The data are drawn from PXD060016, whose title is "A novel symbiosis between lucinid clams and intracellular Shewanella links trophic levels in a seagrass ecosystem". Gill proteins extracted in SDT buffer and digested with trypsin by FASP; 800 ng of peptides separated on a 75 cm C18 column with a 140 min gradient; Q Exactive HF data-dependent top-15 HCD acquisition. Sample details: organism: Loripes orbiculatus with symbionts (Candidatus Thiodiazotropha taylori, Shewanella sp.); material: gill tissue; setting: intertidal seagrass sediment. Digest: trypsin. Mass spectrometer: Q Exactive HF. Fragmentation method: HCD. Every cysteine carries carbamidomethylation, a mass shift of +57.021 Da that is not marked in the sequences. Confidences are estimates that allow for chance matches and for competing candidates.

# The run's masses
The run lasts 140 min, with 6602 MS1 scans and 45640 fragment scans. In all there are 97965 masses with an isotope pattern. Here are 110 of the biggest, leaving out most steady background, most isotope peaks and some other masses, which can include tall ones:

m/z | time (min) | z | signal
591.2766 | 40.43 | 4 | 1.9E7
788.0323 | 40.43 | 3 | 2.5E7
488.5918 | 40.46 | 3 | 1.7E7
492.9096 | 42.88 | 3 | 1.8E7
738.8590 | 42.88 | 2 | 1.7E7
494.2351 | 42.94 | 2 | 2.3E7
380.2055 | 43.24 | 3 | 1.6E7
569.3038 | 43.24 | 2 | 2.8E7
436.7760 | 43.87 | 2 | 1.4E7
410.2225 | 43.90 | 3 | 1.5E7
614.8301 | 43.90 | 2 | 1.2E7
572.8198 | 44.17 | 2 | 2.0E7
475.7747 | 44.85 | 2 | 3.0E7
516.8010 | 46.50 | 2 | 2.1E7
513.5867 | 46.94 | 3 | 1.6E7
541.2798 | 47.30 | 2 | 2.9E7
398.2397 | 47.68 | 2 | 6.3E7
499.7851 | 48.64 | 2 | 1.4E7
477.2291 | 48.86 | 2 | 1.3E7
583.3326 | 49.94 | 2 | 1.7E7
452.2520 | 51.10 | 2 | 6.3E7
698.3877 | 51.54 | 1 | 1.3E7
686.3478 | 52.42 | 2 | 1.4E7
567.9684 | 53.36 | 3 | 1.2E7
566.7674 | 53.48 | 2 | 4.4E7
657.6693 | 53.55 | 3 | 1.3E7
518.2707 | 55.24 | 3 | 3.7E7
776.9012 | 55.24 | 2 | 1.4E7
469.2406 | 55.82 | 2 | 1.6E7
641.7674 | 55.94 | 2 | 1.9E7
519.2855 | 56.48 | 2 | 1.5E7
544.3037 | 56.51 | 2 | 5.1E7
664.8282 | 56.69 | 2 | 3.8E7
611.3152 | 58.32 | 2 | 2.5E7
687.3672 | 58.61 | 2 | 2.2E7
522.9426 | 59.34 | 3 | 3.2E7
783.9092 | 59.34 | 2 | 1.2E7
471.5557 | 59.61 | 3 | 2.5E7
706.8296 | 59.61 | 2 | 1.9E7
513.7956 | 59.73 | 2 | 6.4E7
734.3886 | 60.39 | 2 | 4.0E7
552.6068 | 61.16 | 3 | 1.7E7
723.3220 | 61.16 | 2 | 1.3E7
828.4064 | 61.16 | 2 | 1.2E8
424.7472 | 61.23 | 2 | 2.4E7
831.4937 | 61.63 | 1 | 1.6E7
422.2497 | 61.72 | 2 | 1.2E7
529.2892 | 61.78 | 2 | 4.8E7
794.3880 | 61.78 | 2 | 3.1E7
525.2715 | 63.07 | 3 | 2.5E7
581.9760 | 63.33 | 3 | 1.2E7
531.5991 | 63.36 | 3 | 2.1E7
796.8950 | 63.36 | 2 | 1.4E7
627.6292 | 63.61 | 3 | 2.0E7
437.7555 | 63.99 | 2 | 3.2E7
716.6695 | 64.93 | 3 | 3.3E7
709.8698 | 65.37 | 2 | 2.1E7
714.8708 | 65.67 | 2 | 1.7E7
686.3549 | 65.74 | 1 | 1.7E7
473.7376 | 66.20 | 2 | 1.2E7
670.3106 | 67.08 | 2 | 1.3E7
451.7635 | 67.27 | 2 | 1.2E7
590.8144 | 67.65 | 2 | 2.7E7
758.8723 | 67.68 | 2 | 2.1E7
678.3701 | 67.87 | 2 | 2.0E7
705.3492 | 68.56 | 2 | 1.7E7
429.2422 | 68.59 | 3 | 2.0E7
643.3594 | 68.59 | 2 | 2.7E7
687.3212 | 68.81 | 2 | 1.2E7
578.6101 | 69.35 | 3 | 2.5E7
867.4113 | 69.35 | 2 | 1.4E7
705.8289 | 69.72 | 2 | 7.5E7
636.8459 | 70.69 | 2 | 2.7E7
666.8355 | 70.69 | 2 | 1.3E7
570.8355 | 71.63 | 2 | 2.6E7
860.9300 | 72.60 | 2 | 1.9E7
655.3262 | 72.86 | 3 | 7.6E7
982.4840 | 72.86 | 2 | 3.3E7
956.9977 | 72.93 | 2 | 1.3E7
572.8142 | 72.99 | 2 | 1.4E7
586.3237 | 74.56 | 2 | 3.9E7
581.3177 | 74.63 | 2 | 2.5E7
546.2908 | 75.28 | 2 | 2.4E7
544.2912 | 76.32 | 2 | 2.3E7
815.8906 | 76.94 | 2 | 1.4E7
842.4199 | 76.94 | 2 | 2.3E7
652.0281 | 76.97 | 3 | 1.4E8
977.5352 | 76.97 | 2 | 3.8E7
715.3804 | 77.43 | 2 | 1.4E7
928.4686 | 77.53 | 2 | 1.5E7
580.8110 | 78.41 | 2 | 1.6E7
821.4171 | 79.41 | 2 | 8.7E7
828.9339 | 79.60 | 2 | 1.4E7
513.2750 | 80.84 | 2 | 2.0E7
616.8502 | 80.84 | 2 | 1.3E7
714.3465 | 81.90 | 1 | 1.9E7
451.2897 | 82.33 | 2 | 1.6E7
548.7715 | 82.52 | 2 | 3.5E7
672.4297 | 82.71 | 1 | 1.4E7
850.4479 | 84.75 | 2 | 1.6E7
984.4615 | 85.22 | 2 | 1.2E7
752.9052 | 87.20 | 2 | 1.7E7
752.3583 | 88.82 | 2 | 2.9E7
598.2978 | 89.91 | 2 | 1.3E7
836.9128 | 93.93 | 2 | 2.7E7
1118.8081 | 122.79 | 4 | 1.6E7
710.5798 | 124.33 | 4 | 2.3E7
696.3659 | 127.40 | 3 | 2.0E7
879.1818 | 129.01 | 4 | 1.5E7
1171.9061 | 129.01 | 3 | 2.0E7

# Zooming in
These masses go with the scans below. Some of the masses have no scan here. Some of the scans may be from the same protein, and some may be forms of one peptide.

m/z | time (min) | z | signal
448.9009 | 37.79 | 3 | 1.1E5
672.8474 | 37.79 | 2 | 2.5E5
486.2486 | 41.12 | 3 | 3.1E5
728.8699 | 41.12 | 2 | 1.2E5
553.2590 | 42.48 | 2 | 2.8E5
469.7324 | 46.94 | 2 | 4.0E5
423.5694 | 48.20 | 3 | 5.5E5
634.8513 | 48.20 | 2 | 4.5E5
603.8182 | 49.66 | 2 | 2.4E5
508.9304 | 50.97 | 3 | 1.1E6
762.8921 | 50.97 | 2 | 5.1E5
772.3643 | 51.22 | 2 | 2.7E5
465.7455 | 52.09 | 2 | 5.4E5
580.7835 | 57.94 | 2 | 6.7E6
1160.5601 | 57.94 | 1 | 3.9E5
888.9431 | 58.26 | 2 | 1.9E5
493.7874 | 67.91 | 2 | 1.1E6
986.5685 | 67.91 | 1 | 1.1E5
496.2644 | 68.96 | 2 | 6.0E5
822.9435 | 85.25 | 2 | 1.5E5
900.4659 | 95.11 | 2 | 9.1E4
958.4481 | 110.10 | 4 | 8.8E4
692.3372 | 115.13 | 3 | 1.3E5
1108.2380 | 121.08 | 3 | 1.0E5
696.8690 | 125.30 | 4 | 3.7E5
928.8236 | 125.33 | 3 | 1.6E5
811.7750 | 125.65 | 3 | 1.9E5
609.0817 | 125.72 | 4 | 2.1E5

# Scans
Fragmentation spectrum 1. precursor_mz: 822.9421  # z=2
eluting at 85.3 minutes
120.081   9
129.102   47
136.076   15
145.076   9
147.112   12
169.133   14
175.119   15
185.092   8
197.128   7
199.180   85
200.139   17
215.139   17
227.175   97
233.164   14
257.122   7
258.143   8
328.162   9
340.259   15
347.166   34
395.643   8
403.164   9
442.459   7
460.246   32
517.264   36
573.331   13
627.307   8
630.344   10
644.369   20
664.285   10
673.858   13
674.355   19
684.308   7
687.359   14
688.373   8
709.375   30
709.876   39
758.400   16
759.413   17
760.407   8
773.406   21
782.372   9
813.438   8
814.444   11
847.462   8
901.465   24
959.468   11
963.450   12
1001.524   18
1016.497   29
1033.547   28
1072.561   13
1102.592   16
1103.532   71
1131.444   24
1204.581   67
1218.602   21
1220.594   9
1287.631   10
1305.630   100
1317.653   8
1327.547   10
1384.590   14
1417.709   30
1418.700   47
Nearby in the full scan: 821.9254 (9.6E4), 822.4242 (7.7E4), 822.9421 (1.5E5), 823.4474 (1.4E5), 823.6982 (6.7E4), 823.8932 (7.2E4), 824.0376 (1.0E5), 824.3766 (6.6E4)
Hits:
- LLITTSDQEAIIGDR | 99%
Interpreted peaks: 175.119 -> y1; 197.128 -> int(IT-H2O); 199.180 -> a2; 215.139 -> int(IT); 227.175 -> b2; 340.259 -> b3; 347.166 -> y3; 460.246 -> y4; 573.331 -> y5; 644.369 -> y6; 773.406 -> y7; 814.444 -> precursor-NH3++; 901.465 -> y8; 1001.524 -> b9; 1016.497 -> y9; 1072.561 -> b10; 1103.532 -> y10; 1204.581 -> y11; 1287.631 -> y12-H2O; 1305.630 -> y12; 1418.700 -> y13

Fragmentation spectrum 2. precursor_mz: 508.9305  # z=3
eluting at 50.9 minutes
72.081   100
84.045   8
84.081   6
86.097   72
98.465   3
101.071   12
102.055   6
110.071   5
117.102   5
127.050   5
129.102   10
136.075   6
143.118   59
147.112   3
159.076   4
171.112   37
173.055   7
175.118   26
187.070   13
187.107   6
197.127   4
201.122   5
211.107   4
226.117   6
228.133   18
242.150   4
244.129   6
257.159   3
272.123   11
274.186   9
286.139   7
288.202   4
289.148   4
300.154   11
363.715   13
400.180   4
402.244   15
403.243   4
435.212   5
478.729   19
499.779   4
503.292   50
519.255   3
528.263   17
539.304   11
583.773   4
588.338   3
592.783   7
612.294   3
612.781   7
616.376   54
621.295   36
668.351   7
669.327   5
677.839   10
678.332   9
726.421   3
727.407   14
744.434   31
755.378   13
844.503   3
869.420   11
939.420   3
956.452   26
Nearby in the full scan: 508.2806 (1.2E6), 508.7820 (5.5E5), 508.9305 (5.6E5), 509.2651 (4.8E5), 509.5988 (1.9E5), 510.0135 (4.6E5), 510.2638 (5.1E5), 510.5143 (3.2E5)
Hits:
- AVIGEVSNSEHNLR | 99%
Interpreted peaks: 72.081 -> immonium V; 84.045 -> immonium E-H2O; 86.097 -> immonium L/I; 102.055 -> immonium E; 110.071 -> immonium H; 143.118 -> a2; 159.076 -> int(GE-CO); 171.112 -> b2; 175.118 -> y1; 187.070 -> int(GE); 187.107 -> int(VS); 228.133 -> int(NL); 286.139 -> int(GEV); 288.202 -> y2; 300.154 -> int(IGE); 402.244 -> y3; 435.212 -> y7++; 478.729 -> y8++; 519.255 -> y9-H2O++; 528.263 -> y9++; 539.304 -> y4; 592.783 -> y10++; 612.294 -> y11-H2O++; 612.781 -> y11-NH3++; 621.295 -> y11++; 668.351 -> y5; 669.327 -> y12-NH3++; 677.839 -> y12++; 755.378 -> y6; 869.420 -> y7; 939.420 -> y8-NH3; 956.452 -> y8

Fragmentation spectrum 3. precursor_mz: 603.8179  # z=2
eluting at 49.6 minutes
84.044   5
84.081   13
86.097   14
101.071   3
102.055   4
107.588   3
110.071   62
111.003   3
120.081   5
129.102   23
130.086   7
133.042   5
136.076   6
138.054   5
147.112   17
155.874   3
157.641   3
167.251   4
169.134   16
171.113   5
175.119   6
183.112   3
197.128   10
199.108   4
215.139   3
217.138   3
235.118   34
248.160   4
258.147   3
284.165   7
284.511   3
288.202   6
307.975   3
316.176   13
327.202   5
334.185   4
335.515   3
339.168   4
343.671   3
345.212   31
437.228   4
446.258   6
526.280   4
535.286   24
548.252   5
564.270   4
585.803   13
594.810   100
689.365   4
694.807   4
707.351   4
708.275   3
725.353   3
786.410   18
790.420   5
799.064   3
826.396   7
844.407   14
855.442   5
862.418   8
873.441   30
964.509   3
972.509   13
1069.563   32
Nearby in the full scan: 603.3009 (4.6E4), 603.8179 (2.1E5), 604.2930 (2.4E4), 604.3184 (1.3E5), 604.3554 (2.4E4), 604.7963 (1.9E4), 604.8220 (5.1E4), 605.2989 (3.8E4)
Hits:
- HPVSPWGTPTK | 99%
Interpreted peaks: 84.081 -> immonium K-NH3; 110.071 -> immonium H; 129.102 -> y1-H2O; 130.086 -> y1-NH3; 147.112 -> y1; 169.134 -> int(PV-CO); 171.113 -> int(TP-CO); 197.128 -> int(PV); 199.108 -> int(TP); 235.118 -> b2; 248.160 -> y2; 316.176 -> b3-H2O; 327.202 -> y3-H2O; 334.185 -> b3; 343.671 -> b6-H2O++; 345.212 -> y3; 437.228 -> y8++; 446.258 -> y4; 526.280 -> y10-H2O++; 535.286 -> y10++; 594.810 -> precursor-H2O++; 689.365 -> y6; 786.410 -> y7; 844.407 -> b8-H2O; 862.418 -> b8; 873.441 -> y8; 972.509 -> y9; 1069.563 -> y10

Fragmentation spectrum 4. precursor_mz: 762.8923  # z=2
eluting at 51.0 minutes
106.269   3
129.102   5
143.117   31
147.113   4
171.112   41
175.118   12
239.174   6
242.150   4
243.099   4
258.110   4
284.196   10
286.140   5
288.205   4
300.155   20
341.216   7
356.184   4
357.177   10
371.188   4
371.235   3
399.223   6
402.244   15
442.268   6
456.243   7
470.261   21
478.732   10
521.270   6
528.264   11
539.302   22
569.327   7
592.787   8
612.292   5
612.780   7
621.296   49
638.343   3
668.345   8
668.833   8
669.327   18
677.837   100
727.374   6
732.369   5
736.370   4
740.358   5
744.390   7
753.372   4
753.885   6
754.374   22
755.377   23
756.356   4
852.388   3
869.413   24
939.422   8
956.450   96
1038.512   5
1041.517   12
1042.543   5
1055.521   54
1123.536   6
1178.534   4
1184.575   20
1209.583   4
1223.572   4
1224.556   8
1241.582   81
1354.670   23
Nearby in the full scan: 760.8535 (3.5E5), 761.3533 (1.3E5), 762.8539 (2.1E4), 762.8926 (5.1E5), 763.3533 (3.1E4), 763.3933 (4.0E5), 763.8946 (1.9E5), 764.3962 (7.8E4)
Same neutral mass as scan 2, at another charge and at about the same time. Shared peaks include scan 2's y6, y7, y8, y8++, y9++, y10++, y11++ and y12++.
Hits:
- AVIGEVSNSEHNLR | 99%
Interpreted peaks: 143.117 -> a2; 171.112 -> b2; 175.118 -> y1; 284.196 -> b3; 286.140 -> int(GEV); 288.205 -> y2; 300.155 -> int(IGE); 341.216 -> b4; 399.223 -> int(VIGE); 402.244 -> y3; 442.268 -> a5; 470.261 -> b5; 478.732 -> y8++; 528.264 -> y9++; 539.302 -> y4; 569.327 -> b6; 592.787 -> y10++; 612.292 -> y11-H2O++; 612.780 -> y11-NH3++; 621.296 -> y11++; 638.343 -> b7-H2O; 668.345 -> y5; 668.833 -> y12-H2O++; 669.327 -> y12-NH3++; 677.837 -> y12++; 727.374 -> y13++; 753.372 -> b8-NH3; 753.885 -> precursor-H2O++; 754.374 -> precursor-NH3++; 755.377 -> y6; 852.388 -> y7-NH3; 869.413 -> y7; 939.422 -> y8-NH3; 956.450 -> y8; 1055.521 -> y9; 1123.536 -> b11; 1184.575 -> y10; 1223.572 -> y11-H2O; 1224.556 -> y11-NH3; 1241.582 -> y11; 1354.670 -> y12

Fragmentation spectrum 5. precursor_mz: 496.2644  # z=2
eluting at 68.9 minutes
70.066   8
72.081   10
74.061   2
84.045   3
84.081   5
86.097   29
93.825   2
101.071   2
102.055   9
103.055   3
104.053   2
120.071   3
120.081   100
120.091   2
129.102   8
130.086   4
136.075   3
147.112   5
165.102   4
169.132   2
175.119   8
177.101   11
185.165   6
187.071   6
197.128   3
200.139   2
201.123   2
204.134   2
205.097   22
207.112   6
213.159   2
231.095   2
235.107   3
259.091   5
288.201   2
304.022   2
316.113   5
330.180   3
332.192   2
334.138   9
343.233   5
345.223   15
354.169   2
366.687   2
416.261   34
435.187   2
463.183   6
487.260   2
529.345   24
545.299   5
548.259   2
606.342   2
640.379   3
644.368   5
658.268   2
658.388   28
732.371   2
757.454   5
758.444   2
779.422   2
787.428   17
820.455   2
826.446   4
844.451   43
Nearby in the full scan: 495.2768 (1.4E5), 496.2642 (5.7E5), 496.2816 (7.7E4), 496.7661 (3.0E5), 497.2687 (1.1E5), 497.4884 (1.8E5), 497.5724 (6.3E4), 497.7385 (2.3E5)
Hits:
- FGEEIAGIR | 99%
Interpreted peaks: 84.045 -> immonium E-H2O; 86.097 -> immonium L/I; 102.055 -> immonium E; 120.081 -> immonium F; 175.119 -> y1; 177.101 -> a2; 187.071 -> int(GE); 205.097 -> b2; 259.091 -> int(EE); 288.201 -> y2; 316.113 -> int(GEE); 334.138 -> b3; 345.223 -> y3; 416.261 -> y4; 435.187 -> a4; 463.183 -> b4; 487.260 -> precursor-H2O++; 529.345 -> y5; 640.379 -> y6-H2O; 658.388 -> y6; 787.428 -> y7; 826.446 -> y8-H2O; 844.451 -> y8

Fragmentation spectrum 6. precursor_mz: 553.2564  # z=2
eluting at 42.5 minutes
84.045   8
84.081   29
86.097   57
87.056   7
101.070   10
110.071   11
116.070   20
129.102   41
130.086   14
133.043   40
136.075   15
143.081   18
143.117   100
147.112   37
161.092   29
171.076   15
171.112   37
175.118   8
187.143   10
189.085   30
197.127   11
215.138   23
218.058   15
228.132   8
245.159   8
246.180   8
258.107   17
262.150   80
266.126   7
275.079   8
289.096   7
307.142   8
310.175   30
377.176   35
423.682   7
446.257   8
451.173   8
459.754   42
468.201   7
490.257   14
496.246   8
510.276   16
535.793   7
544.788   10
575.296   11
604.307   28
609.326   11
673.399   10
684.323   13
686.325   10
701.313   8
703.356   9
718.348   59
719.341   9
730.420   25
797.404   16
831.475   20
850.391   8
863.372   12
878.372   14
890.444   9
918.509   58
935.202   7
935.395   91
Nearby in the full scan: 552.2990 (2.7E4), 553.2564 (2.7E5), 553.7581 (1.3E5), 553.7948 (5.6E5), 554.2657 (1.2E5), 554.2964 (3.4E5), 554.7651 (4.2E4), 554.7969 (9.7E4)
Hits:
- GLGCNNIDSR | 99%
Interpreted peaks: 86.097 -> immonium L/I; 87.056 -> immonium N; 133.043 -> immonium C(cam); 143.117 -> a2; 171.112 -> b2; 175.118 -> y1; 218.058 -> int(GC); 228.132 -> b3; 262.150 -> y2; 275.079 -> int(CN); 377.176 -> y3; 468.201 -> y8++; 490.257 -> y4; 604.307 -> y5; 701.313 -> y6-NH3; 718.348 -> y6; 878.372 -> y7; 935.395 -> y8

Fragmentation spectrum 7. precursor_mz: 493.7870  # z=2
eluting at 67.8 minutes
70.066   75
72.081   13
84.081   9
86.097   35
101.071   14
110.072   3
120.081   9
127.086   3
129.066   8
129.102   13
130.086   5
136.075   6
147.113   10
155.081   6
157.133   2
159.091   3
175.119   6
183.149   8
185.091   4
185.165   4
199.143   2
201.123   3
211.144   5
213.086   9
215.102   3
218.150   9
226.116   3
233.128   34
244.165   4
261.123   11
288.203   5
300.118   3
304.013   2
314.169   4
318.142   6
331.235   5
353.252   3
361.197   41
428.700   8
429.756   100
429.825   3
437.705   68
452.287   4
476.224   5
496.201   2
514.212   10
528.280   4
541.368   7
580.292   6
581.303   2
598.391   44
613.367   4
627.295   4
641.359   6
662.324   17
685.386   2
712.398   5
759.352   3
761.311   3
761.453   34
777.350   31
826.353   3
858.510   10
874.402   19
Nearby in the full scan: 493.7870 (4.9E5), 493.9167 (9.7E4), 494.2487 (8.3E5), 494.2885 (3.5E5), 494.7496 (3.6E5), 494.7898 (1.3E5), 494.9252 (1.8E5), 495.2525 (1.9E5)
Hits:
- GAPYGPLLAK | 95%
Interpreted peaks: 70.066 -> immonium P; 84.081 -> immonium K-NH3; 86.097 -> immonium L/I; 101.071 -> a2; 127.086 -> int(GP-CO); 129.066 -> b2; 129.102 -> y1-H2O; 130.086 -> y1-NH3; 136.075 -> immonium Y; 147.113 -> y1; 155.081 -> int(GP); 183.149 -> int(PL-CO); 201.123 -> y2-NH3; 211.144 -> int(PL); 218.150 -> y2; 226.116 -> b3; 233.128 -> int(PY-CO); 261.123 -> int(PY); 318.142 -> int(PYG); 331.235 -> y3; 429.756 -> y8++; 528.280 -> int(PYGPL); 541.368 -> y5; 598.391 -> y6; 761.453 -> y7; 858.510 -> y8

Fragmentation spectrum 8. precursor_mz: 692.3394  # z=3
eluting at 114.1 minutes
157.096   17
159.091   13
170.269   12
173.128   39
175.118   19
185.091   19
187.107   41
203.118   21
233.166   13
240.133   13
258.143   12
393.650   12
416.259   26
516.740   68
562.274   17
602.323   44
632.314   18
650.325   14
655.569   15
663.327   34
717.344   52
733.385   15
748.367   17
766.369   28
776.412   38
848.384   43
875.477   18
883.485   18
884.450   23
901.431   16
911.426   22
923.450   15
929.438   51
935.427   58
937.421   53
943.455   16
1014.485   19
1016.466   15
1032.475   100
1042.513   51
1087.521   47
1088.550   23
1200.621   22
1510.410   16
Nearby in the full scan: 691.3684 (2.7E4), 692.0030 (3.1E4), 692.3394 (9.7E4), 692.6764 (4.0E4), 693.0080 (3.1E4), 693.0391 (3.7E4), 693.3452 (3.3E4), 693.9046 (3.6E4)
Hits: unknown

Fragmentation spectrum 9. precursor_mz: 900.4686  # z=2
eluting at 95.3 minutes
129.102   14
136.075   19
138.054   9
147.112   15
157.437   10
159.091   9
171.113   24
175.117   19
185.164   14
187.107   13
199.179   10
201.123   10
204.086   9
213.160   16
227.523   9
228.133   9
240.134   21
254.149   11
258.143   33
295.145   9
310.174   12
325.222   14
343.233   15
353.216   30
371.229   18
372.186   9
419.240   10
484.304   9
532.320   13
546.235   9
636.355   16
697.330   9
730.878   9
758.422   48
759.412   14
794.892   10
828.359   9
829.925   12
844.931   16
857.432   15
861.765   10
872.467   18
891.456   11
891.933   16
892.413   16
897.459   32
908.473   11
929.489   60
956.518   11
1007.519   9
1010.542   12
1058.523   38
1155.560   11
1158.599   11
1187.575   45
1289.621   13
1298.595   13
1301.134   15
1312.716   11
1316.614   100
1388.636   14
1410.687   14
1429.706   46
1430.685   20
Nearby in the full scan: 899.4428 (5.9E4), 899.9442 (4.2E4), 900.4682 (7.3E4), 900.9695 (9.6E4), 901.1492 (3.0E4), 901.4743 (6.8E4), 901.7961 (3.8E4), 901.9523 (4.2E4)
Hits:
- VASLIEEEGNPELMLR | 99%
Interpreted peaks: 171.113 -> b2; 175.117 -> y1; 201.123 -> int(SL); 240.134 -> b3-H2O; 258.143 -> b3; 343.233 -> a4; 353.216 -> b4-H2O; 371.229 -> b4; 419.240 -> y3; 484.304 -> b5; 532.320 -> y4; 758.422 -> y6; 872.467 -> y7; 891.456 -> precursor-H2O++; 891.933 -> precursor-NH3++; 929.489 -> y8; 1058.523 -> y9; 1187.575 -> y10; 1298.595 -> y11-H2O; 1316.614 -> y11; 1429.706 -> y12

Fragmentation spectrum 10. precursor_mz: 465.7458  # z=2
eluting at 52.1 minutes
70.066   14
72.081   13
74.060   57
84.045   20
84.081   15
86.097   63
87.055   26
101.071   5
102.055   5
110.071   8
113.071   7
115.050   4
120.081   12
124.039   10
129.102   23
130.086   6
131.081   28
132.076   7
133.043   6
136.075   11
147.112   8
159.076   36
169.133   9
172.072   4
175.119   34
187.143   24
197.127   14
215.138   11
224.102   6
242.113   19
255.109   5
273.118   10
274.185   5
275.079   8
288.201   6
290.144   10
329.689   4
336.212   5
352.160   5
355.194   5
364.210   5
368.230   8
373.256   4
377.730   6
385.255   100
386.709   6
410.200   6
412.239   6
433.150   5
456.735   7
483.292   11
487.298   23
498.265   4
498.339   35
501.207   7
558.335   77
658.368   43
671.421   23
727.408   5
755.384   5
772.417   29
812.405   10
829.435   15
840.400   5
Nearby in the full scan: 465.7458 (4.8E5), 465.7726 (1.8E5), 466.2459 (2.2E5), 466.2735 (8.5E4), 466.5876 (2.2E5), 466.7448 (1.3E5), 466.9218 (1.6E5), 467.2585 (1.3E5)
Hits:
- TGNCLPLR | 99%
Interpreted peaks: 70.066 -> immonium P; 74.060 -> a1; 86.097 -> immonium L/I; 87.055 -> immonium N; 131.081 -> a2; 133.043 -> immonium C(cam); 159.076 -> b2; 172.072 -> int(GN); 175.119 -> y1; 255.109 -> b3-H2O; 273.118 -> b3; 275.079 -> int(NC); 288.201 -> y2; 329.689 -> y5++; 368.230 -> y3-NH3; 385.255 -> y3; 386.709 -> y6++; 433.150 -> b4; 456.735 -> precursor-H2O++; 498.339 -> y4; 658.368 -> y5; 755.384 -> y6-NH3; 772.417 -> y6; 812.405 -> y7-NH3; 829.435 -> y7

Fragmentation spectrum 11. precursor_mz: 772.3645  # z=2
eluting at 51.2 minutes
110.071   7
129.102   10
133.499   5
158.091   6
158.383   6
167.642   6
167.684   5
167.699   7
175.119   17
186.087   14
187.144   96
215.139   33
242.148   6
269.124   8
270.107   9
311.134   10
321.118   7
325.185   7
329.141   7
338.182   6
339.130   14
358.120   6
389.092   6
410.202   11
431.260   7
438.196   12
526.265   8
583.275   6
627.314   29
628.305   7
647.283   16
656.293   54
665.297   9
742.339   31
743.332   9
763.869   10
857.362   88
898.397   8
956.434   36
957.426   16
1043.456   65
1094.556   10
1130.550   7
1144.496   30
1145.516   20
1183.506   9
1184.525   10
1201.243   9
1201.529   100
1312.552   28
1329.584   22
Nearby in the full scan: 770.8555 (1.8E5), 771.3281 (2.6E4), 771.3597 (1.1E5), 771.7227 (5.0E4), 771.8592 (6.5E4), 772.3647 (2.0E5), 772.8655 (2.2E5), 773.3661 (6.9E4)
Hits:
- TLQGTSVDDTSTYR | 99%
Interpreted peaks: 158.091 -> y1-NH3; 175.119 -> y1; 186.087 -> int(QG); 187.144 -> a2; 215.139 -> b2; 242.148 -> int(LQ); 325.185 -> b3-H2O; 338.182 -> y2; 526.265 -> y4; 627.314 -> y5; 656.293 -> y12-H2O++; 665.297 -> y12++; 742.339 -> y6; 857.362 -> y7; 956.434 -> y8; 1043.456 -> y9; 1144.496 -> y10; 1183.506 -> y11-H2O; 1184.525 -> y11-NH3; 1201.529 -> y11; 1312.552 -> y12-NH3; 1329.584 -> y12

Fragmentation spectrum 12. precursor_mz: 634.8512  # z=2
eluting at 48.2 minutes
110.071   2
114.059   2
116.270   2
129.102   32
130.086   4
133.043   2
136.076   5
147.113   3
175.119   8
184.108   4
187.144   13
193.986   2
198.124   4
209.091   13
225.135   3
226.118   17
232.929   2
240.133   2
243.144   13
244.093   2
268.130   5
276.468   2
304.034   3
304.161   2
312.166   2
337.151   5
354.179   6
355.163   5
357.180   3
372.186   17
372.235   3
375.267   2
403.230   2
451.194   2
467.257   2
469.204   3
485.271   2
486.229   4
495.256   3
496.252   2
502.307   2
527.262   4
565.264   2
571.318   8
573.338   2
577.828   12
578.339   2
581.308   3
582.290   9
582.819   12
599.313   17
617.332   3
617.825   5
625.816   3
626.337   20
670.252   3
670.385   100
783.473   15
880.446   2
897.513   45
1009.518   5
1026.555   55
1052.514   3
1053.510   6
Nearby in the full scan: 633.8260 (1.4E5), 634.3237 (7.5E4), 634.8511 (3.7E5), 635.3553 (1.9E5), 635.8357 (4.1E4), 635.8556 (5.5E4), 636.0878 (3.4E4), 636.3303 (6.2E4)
Hits:
- NKENIPAVVER | 99%
Interpreted peaks: 175.119 -> y1; 225.135 -> b2-H2O; 226.118 -> b2-NH3; 243.144 -> b2; 244.093 -> int(EN); 304.161 -> y2; 354.179 -> b3-H2O; 355.163 -> b3-NH3; 372.186 -> b3; 403.230 -> y3; 469.204 -> b4-NH3; 485.271 -> y4-NH3; 486.229 -> b4; 571.318 -> a5; 573.338 -> y5; 577.828 -> y10++; 581.308 -> b5-H2O; 582.290 -> b5-NH3; 599.313 -> b5; 626.337 -> precursor-NH3++; 670.385 -> y6; 783.473 -> y7; 897.513 -> y8; 1026.555 -> y9

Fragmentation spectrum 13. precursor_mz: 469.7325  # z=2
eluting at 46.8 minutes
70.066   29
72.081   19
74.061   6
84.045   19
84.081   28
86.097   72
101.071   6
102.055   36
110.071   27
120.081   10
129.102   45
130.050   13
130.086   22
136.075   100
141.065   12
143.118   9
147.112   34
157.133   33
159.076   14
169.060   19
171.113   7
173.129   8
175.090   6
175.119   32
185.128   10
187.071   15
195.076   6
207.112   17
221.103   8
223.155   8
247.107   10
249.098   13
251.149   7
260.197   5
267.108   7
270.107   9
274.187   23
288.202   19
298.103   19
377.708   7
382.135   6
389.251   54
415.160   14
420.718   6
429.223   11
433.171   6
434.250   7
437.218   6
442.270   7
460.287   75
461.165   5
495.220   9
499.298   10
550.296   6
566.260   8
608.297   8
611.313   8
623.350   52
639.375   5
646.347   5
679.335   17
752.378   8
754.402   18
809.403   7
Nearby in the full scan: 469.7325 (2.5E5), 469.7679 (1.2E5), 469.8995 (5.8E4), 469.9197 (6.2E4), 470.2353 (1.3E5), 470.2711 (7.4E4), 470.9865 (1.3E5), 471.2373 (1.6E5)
Hits:
- EGEYATLR | 99%
Interpreted peaks: 74.061 -> immonium T; 84.045 -> immonium E-H2O; 86.097 -> immonium L/I; 102.055 -> a1; 136.075 -> immonium Y; 159.076 -> a2; 169.060 -> b2-H2O; 175.119 -> y1; 187.071 -> b2; 288.202 -> y2; 298.103 -> b3-H2O; 389.251 -> y3; 442.270 -> y4-H2O; 460.287 -> y4; 461.165 -> b4-H2O; 623.350 -> y5; 809.403 -> y7

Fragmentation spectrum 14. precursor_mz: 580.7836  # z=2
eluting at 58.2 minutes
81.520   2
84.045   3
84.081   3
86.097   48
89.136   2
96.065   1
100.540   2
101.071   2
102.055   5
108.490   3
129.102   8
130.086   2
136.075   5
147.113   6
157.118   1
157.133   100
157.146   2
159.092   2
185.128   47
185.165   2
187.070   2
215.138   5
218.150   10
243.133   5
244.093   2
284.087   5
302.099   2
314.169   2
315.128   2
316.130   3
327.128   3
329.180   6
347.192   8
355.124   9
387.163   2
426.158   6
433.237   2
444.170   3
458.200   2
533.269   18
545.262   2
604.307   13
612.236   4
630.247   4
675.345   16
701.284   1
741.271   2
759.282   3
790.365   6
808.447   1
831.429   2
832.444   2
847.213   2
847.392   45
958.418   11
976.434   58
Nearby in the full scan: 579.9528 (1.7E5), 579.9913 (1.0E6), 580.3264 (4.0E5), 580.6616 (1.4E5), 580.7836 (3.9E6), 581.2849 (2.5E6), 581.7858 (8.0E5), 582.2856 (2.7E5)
Hits:
- ALEGDAAWEAK | 99%
Interpreted peaks: 84.045 -> immonium E-H2O; 84.081 -> immonium K-NH3; 86.097 -> immonium L/I; 102.055 -> immonium E; 129.102 -> y1-H2O; 130.086 -> y1-NH3; 147.113 -> y1; 157.133 -> a2; 159.092 -> immonium W; 185.128 -> b2; 187.070 -> int(EG); 215.138 -> int(LE-CO); 218.150 -> y2; 243.133 -> int(LE); 244.093 -> int(GDA); 284.087 -> int(EGD-H2O); 302.099 -> int(EGD); 314.169 -> b3; 315.128 -> int(GDAA); 316.130 -> int(WE); 329.180 -> y3-H2O; 347.192 -> y3; 387.163 -> int(AWE); 458.200 -> int(AAWE); 533.269 -> y4; 545.262 -> y10++; 604.307 -> y5; 675.345 -> y6; 790.365 -> y7; 847.392 -> y8; 958.418 -> y9-H2O; 976.434 -> y9

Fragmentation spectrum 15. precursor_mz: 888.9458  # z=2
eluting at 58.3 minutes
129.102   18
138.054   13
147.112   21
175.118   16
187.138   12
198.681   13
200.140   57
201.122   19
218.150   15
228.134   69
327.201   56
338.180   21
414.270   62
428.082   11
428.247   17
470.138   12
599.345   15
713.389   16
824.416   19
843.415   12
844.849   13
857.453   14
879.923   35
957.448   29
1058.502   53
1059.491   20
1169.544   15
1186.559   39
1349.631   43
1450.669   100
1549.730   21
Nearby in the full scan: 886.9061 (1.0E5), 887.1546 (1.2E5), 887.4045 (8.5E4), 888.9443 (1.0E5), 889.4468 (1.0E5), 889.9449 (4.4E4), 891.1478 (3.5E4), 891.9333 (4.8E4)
Hits:
- NLVTYQTDENGQPVAK | 99%
Interpreted peaks: 129.102 -> y1-H2O; 147.112 -> y1; 200.140 -> a2; 201.122 -> y2-NH3; 218.150 -> y2; 228.134 -> b2; 327.201 -> b3; 414.270 -> y4; 428.247 -> b4; 599.345 -> y6; 713.389 -> y7; 824.416 -> y8-H2O; 879.923 -> precursor-H2O++; 957.448 -> y9; 1058.502 -> y10; 1169.544 -> y11-NH3; 1186.559 -> y11; 1349.631 -> y12; 1450.669 -> y13; 1549.730 -> y14

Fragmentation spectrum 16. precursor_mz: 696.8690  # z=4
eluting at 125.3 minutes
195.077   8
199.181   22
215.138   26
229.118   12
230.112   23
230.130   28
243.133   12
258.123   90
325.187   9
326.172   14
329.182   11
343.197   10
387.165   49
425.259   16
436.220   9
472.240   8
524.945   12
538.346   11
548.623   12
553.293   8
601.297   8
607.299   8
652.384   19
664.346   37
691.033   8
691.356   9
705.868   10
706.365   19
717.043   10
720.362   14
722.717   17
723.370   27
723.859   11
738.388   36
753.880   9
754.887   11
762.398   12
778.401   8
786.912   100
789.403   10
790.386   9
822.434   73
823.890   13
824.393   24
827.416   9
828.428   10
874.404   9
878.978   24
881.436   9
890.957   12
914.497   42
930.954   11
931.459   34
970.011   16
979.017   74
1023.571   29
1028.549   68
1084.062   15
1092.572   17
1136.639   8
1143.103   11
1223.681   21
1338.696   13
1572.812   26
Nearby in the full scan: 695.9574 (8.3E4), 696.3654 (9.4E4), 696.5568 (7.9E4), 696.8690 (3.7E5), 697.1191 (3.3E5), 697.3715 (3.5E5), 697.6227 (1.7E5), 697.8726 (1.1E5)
Hits:
- AWELTQVEAIAPHDSLGSNLNLHLR | 99%
Interpreted peaks: 215.138 -> int(LT); 229.118 -> int(VE); 230.112 -> int(TQ); 230.130 -> a2; 243.133 -> int(EL); 258.123 -> b2; 325.187 -> int(LTQ-H2O); 329.182 -> int(TQV); 343.197 -> int(LTQ); 387.165 -> b3; 425.259 -> y3; 472.240 -> int(ELTQ); 524.945 -> y14+++; 538.346 -> y4; 548.623 -> y15+++; 601.297 -> b5; 652.384 -> y5; 723.859 -> b13++; 738.388 -> y13++; 762.398 -> y21+++; 778.401 -> y14-NH3++; 786.912 -> y14++; 822.434 -> y15++; 828.428 -> b7; 878.978 -> y16++; 881.436 -> b16++; 914.497 -> y17++; 970.011 -> y18-H2O++; 979.017 -> y18++; 1023.571 -> y9; 1028.549 -> y19++; 1084.062 -> y20-NH3++; 1092.572 -> y20++; 1136.639 -> y10; 1143.103 -> y21++; 1223.681 -> y11; 1338.696 -> y12; 1572.812 -> y14

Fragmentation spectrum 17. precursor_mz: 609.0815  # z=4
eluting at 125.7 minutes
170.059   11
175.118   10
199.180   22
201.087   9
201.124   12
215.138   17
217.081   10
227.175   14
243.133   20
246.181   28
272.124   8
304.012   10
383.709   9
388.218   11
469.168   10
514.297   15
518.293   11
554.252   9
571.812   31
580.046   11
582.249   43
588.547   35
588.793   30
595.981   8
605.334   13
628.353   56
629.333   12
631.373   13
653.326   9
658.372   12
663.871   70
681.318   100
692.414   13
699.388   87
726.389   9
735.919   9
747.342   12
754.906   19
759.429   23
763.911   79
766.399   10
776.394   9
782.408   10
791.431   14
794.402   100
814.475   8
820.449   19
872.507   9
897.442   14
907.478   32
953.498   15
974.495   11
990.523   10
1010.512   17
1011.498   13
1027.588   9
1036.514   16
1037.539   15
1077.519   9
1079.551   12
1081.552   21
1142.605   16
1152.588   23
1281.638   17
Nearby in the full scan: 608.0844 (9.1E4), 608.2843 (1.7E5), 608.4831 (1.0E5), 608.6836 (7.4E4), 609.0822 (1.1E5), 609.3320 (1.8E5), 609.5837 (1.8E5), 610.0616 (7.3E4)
Hits:
- SEDHLVLLEAALDNVRPSVEVK | 99%
Interpreted peaks: 199.180 -> int(LL-CO); 201.087 -> int(EA); 215.138 -> int(LE-CO); 217.081 -> b2; 227.175 -> int(LL); 243.133 -> int(LE); 246.181 -> y2; 272.124 -> int(EAA); 469.168 -> b4; 514.297 -> y9++; 554.252 -> a5; 571.812 -> y10++; 582.249 -> b5; 628.353 -> y11++; 653.326 -> a6; 658.372 -> y6; 663.871 -> y12++; 681.318 -> b6; 699.388 -> y13++; 754.906 -> y14-H2O++; 763.911 -> y14++; 776.394 -> b7-H2O; 794.402 -> b7; 814.475 -> y7; 820.449 -> y15++; 907.478 -> b8; 1027.588 -> y9; 1142.605 -> y10

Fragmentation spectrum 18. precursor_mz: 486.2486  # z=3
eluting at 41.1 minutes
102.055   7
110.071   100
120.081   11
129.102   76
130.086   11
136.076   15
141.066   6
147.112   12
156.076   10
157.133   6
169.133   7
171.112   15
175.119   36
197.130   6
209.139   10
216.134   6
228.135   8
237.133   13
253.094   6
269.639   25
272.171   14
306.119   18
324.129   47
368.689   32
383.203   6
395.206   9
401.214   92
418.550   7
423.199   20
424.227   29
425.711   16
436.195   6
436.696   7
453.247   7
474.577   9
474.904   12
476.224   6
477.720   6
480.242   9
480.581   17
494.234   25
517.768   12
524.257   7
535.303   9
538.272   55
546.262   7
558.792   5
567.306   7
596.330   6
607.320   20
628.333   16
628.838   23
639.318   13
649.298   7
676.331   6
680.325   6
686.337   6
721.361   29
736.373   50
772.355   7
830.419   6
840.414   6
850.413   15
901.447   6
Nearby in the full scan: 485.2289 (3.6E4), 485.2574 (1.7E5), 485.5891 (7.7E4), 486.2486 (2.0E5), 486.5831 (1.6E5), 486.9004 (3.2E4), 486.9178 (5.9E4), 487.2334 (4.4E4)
Hits:
- ADHVALNPTHPER | 99%
Interpreted peaks: 102.055 -> immonium E; 110.071 -> immonium H; 171.112 -> int(VA); 175.119 -> y1; 209.139 -> int(HV-CO); 228.135 -> int(LN); 237.133 -> int(HV); 253.094 -> int(DH); 269.639 -> y4++; 306.119 -> b3-H2O; 324.129 -> b3; 368.689 -> y6++; 383.203 -> y3-H2O; 401.214 -> y3; 423.199 -> b4; 424.227 -> y11+++; 425.711 -> y7++; 476.224 -> b5-H2O; 480.242 -> precursor-H2O+++; 494.234 -> b5; 517.768 -> y9++; 538.272 -> y4; 558.792 -> y10-NH3++; 567.306 -> y10++; 607.320 -> b6; 639.318 -> y5; 721.361 -> b7; 736.373 -> y6; 850.413 -> y7; 901.447 -> b9-H2O

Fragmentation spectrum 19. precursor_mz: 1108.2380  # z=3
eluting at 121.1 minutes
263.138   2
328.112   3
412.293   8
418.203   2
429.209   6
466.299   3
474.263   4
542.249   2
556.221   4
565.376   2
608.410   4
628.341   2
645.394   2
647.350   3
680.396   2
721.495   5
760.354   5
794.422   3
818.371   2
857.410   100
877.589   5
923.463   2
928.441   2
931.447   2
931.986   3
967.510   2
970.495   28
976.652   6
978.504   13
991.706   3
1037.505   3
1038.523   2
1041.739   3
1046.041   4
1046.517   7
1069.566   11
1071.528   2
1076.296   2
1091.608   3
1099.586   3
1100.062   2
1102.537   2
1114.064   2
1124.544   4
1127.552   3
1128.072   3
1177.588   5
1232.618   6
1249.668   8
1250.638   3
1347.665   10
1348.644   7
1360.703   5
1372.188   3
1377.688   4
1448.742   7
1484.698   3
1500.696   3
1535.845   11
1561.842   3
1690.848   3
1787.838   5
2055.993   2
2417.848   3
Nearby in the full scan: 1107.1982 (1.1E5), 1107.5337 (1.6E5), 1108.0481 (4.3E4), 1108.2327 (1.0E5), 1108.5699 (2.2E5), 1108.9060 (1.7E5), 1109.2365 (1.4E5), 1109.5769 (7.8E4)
Hits:
- KLGIPVIGVVDTNNDPDDIDYVIPGNDDAIR | 90%
Interpreted peaks: 263.138 -> int(YV); 328.112 -> int(DPD); 412.293 -> b4; 429.209 -> y8++; 466.299 -> int(PVIGV); 474.263 -> y4; 556.221 -> int(PDDID); 608.410 -> b6; 721.495 -> b7; 760.354 -> y7; 857.410 -> y8; 877.589 -> b9; 923.463 -> b18-NH3++; 931.986 -> b18++; 970.495 -> y9; 976.652 -> b10; 1037.505 -> b20-NH3++; 1046.041 -> b20++; 1069.566 -> y10; 1102.537 -> precursor-NH3+++; 1127.552 -> b21++; 1232.618 -> y11; 1347.665 -> y12; 1535.845 -> b15; 1787.838 -> y16

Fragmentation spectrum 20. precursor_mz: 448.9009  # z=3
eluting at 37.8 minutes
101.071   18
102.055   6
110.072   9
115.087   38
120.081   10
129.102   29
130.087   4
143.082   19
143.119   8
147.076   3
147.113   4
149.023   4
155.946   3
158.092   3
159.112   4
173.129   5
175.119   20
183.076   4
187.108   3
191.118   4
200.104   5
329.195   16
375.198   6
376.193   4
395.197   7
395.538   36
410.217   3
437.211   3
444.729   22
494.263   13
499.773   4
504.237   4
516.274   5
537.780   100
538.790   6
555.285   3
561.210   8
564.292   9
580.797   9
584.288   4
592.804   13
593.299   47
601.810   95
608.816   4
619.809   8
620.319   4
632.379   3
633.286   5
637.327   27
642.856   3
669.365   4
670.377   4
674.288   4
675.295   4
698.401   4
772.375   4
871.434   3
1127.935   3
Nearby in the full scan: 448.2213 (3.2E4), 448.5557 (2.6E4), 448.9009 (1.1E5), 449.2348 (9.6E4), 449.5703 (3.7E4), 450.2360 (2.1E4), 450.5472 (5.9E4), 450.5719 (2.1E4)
Hits:
- AAQSVVREEAER | 99%
Interpreted peaks: 101.071 -> immonium Q; 102.055 -> immonium E; 115.087 -> a2; 143.082 -> b2; 158.092 -> y1-NH3; 159.112 -> int(SV-CO); 175.119 -> y1; 187.108 -> int(SV); 200.104 -> int(AQ); 375.198 -> y3; 395.197 -> y6++; 444.729 -> y7++; 494.263 -> y8++; 504.237 -> y4; 537.780 -> y9++; 592.804 -> y10-H2O++; 593.299 -> y10-NH3++; 601.810 -> y10++; 633.286 -> y5; 637.327 -> y11++; 871.434 -> y7-NH3

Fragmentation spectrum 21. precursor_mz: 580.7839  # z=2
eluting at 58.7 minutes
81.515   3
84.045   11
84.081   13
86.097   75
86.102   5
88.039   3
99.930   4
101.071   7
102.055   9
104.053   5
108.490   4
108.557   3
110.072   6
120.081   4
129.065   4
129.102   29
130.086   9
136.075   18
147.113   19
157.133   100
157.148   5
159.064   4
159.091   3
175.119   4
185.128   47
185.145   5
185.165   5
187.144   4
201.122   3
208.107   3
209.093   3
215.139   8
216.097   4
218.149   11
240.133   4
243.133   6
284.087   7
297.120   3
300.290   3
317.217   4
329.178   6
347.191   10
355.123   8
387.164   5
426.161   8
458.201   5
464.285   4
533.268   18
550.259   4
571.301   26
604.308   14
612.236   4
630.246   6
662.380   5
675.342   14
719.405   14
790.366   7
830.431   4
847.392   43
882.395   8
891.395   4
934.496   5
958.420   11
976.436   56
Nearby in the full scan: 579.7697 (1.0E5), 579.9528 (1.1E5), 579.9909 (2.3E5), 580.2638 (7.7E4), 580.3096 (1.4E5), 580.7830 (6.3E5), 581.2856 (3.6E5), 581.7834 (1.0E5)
Same precursor as scan 14 and at about the same time. Recurring here: that scan's y2, y3, y4, y5, y6, y7, y8 and y9.
Hits:
- ALEGDAAWEAK | 99%
Interpreted peaks: 84.045 -> immonium E-H2O; 84.081 -> immonium K-NH3; 86.097 -> immonium L/I; 88.039 -> immonium D; 102.055 -> immonium E; 129.102 -> y1-H2O; 130.086 -> y1-NH3; 147.113 -> y1; 157.133 -> a2; 159.091 -> immonium W; 185.128 -> b2; 201.122 -> y2-NH3; 215.139 -> int(LE-CO); 218.149 -> y2; 243.133 -> int(LE); 329.178 -> y3-H2O; 347.191 -> y3; 387.164 -> int(AWE); 458.201 -> int(AAWE); 533.268 -> y4; 604.308 -> y5; 675.342 -> y6; 790.366 -> y7; 847.392 -> y8; 958.420 -> y9-H2O; 976.436 -> y9

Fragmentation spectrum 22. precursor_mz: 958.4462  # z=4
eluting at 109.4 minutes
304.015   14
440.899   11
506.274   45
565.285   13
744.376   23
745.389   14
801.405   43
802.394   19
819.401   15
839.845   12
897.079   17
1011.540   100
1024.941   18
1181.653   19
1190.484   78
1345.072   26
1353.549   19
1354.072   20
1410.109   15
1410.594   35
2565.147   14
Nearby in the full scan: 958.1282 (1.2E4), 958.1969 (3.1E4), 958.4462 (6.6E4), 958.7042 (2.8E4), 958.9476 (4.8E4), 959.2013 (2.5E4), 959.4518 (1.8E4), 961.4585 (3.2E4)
Hits: unassigned

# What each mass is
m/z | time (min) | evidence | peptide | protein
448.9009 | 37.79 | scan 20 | AAQSVVREEAER | rpsB
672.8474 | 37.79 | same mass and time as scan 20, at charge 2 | AAQSVVREEAER | rpsB
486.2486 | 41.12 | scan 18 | ADHVALNPTHPER | LysM peptidoglycan-binding domain-containing protein (A0A9E4KD98)
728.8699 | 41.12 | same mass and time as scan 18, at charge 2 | ADHVALNPTHPER | LysM peptidoglycan-binding domain-containing protein (A0A9E4KD98)
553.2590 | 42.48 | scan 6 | GLGCNNIDSR | nuoG
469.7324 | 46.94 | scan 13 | EGEYATLR | rplB
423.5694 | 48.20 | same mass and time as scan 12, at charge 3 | NKENIPAVVER | rplB
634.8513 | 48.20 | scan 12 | NKENIPAVVER | rplB
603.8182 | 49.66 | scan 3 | HPVSPWGTPTK | rplB
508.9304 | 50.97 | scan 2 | AVIGEVSNSEHNLR | rplB
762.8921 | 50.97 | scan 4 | AVIGEVSNSEHNLR | rplB
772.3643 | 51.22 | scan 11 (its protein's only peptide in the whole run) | TLQGTSVDDTSTYR | TolC family outer membrane protein (A0A9E4KC73) (rests on one peptide)
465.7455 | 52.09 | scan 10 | TGNCLPLR | rplB
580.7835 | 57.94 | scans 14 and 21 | ALEGDAAWEAK | -
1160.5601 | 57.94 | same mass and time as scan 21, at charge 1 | ALEGDAAWEAK | -
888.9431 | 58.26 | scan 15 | NLVTYQTDENGQPVAK | -
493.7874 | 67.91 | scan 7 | GAPYGPLLAK | rplB
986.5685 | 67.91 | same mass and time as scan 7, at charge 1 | GAPYGPLLAK | rplB
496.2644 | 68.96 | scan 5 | FGEEIAGIR | nuoG
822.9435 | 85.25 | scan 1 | LLITTSDQEAIIGDR | LysM peptidoglycan-binding domain-containing protein (A0A9E4KD98)
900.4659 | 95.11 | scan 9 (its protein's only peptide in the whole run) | VASLIEEEGNPELMLR | erpA (rests on one peptide)
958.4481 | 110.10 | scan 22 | unknown | -
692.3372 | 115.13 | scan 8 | unknown | -
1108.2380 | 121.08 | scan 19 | KLGIPVIGVVDTNNDPDDIDYVIPGNDDAIR | rpsB
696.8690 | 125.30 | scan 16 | AWELTQVEAIAPHDSLGSNLNLHLR | nuoG
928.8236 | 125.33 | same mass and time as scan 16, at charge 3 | AWELTQVEAIAPHDSLGSNLNLHLR | nuoG
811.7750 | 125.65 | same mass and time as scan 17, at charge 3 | SEDHLVLLEAALDNVRPSVEVK | -
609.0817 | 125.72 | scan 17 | SEDHLVLLEAALDNVRPSVEVK | -

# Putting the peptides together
- Scans 1 and 18: 2 peptides of LysM peptidoglycan-binding domain-containing protein (JAZ07_09160, A0A9E4KD98, Candidatus Thiodiazotropha). These scans cover residues 24-36 and 210-224 of its 267 residues.
- Scans 2, 3, 4, 7, 10, 12 and 13: 6 peptides of Large ribosomal subunit protein uL2 (rplB, A0A9E4P1Y3, Candidatus Thiodiazotropha). These scans cover residues 27-36, 70-80, 126-133, 168-175, 190-203 and 244-254 of its 275 residues.
- Scans 5, 6 and 16: 3 peptides of NADH-quinone oxidoreductase (nuoG, A0A9E4T5N6, Candidatus Thiodiazotropha). These scans cover residues 86-94, 143-167 and 262-271 of its 531 residues.
- Scans 19 and 20: 2 peptides of Small ribosomal subunit protein uS2 (rpsB, A0A9E4KF11, Candidatus Thiodiazotropha). These scans cover residues 70-81 and 174-204 of its 244 residues.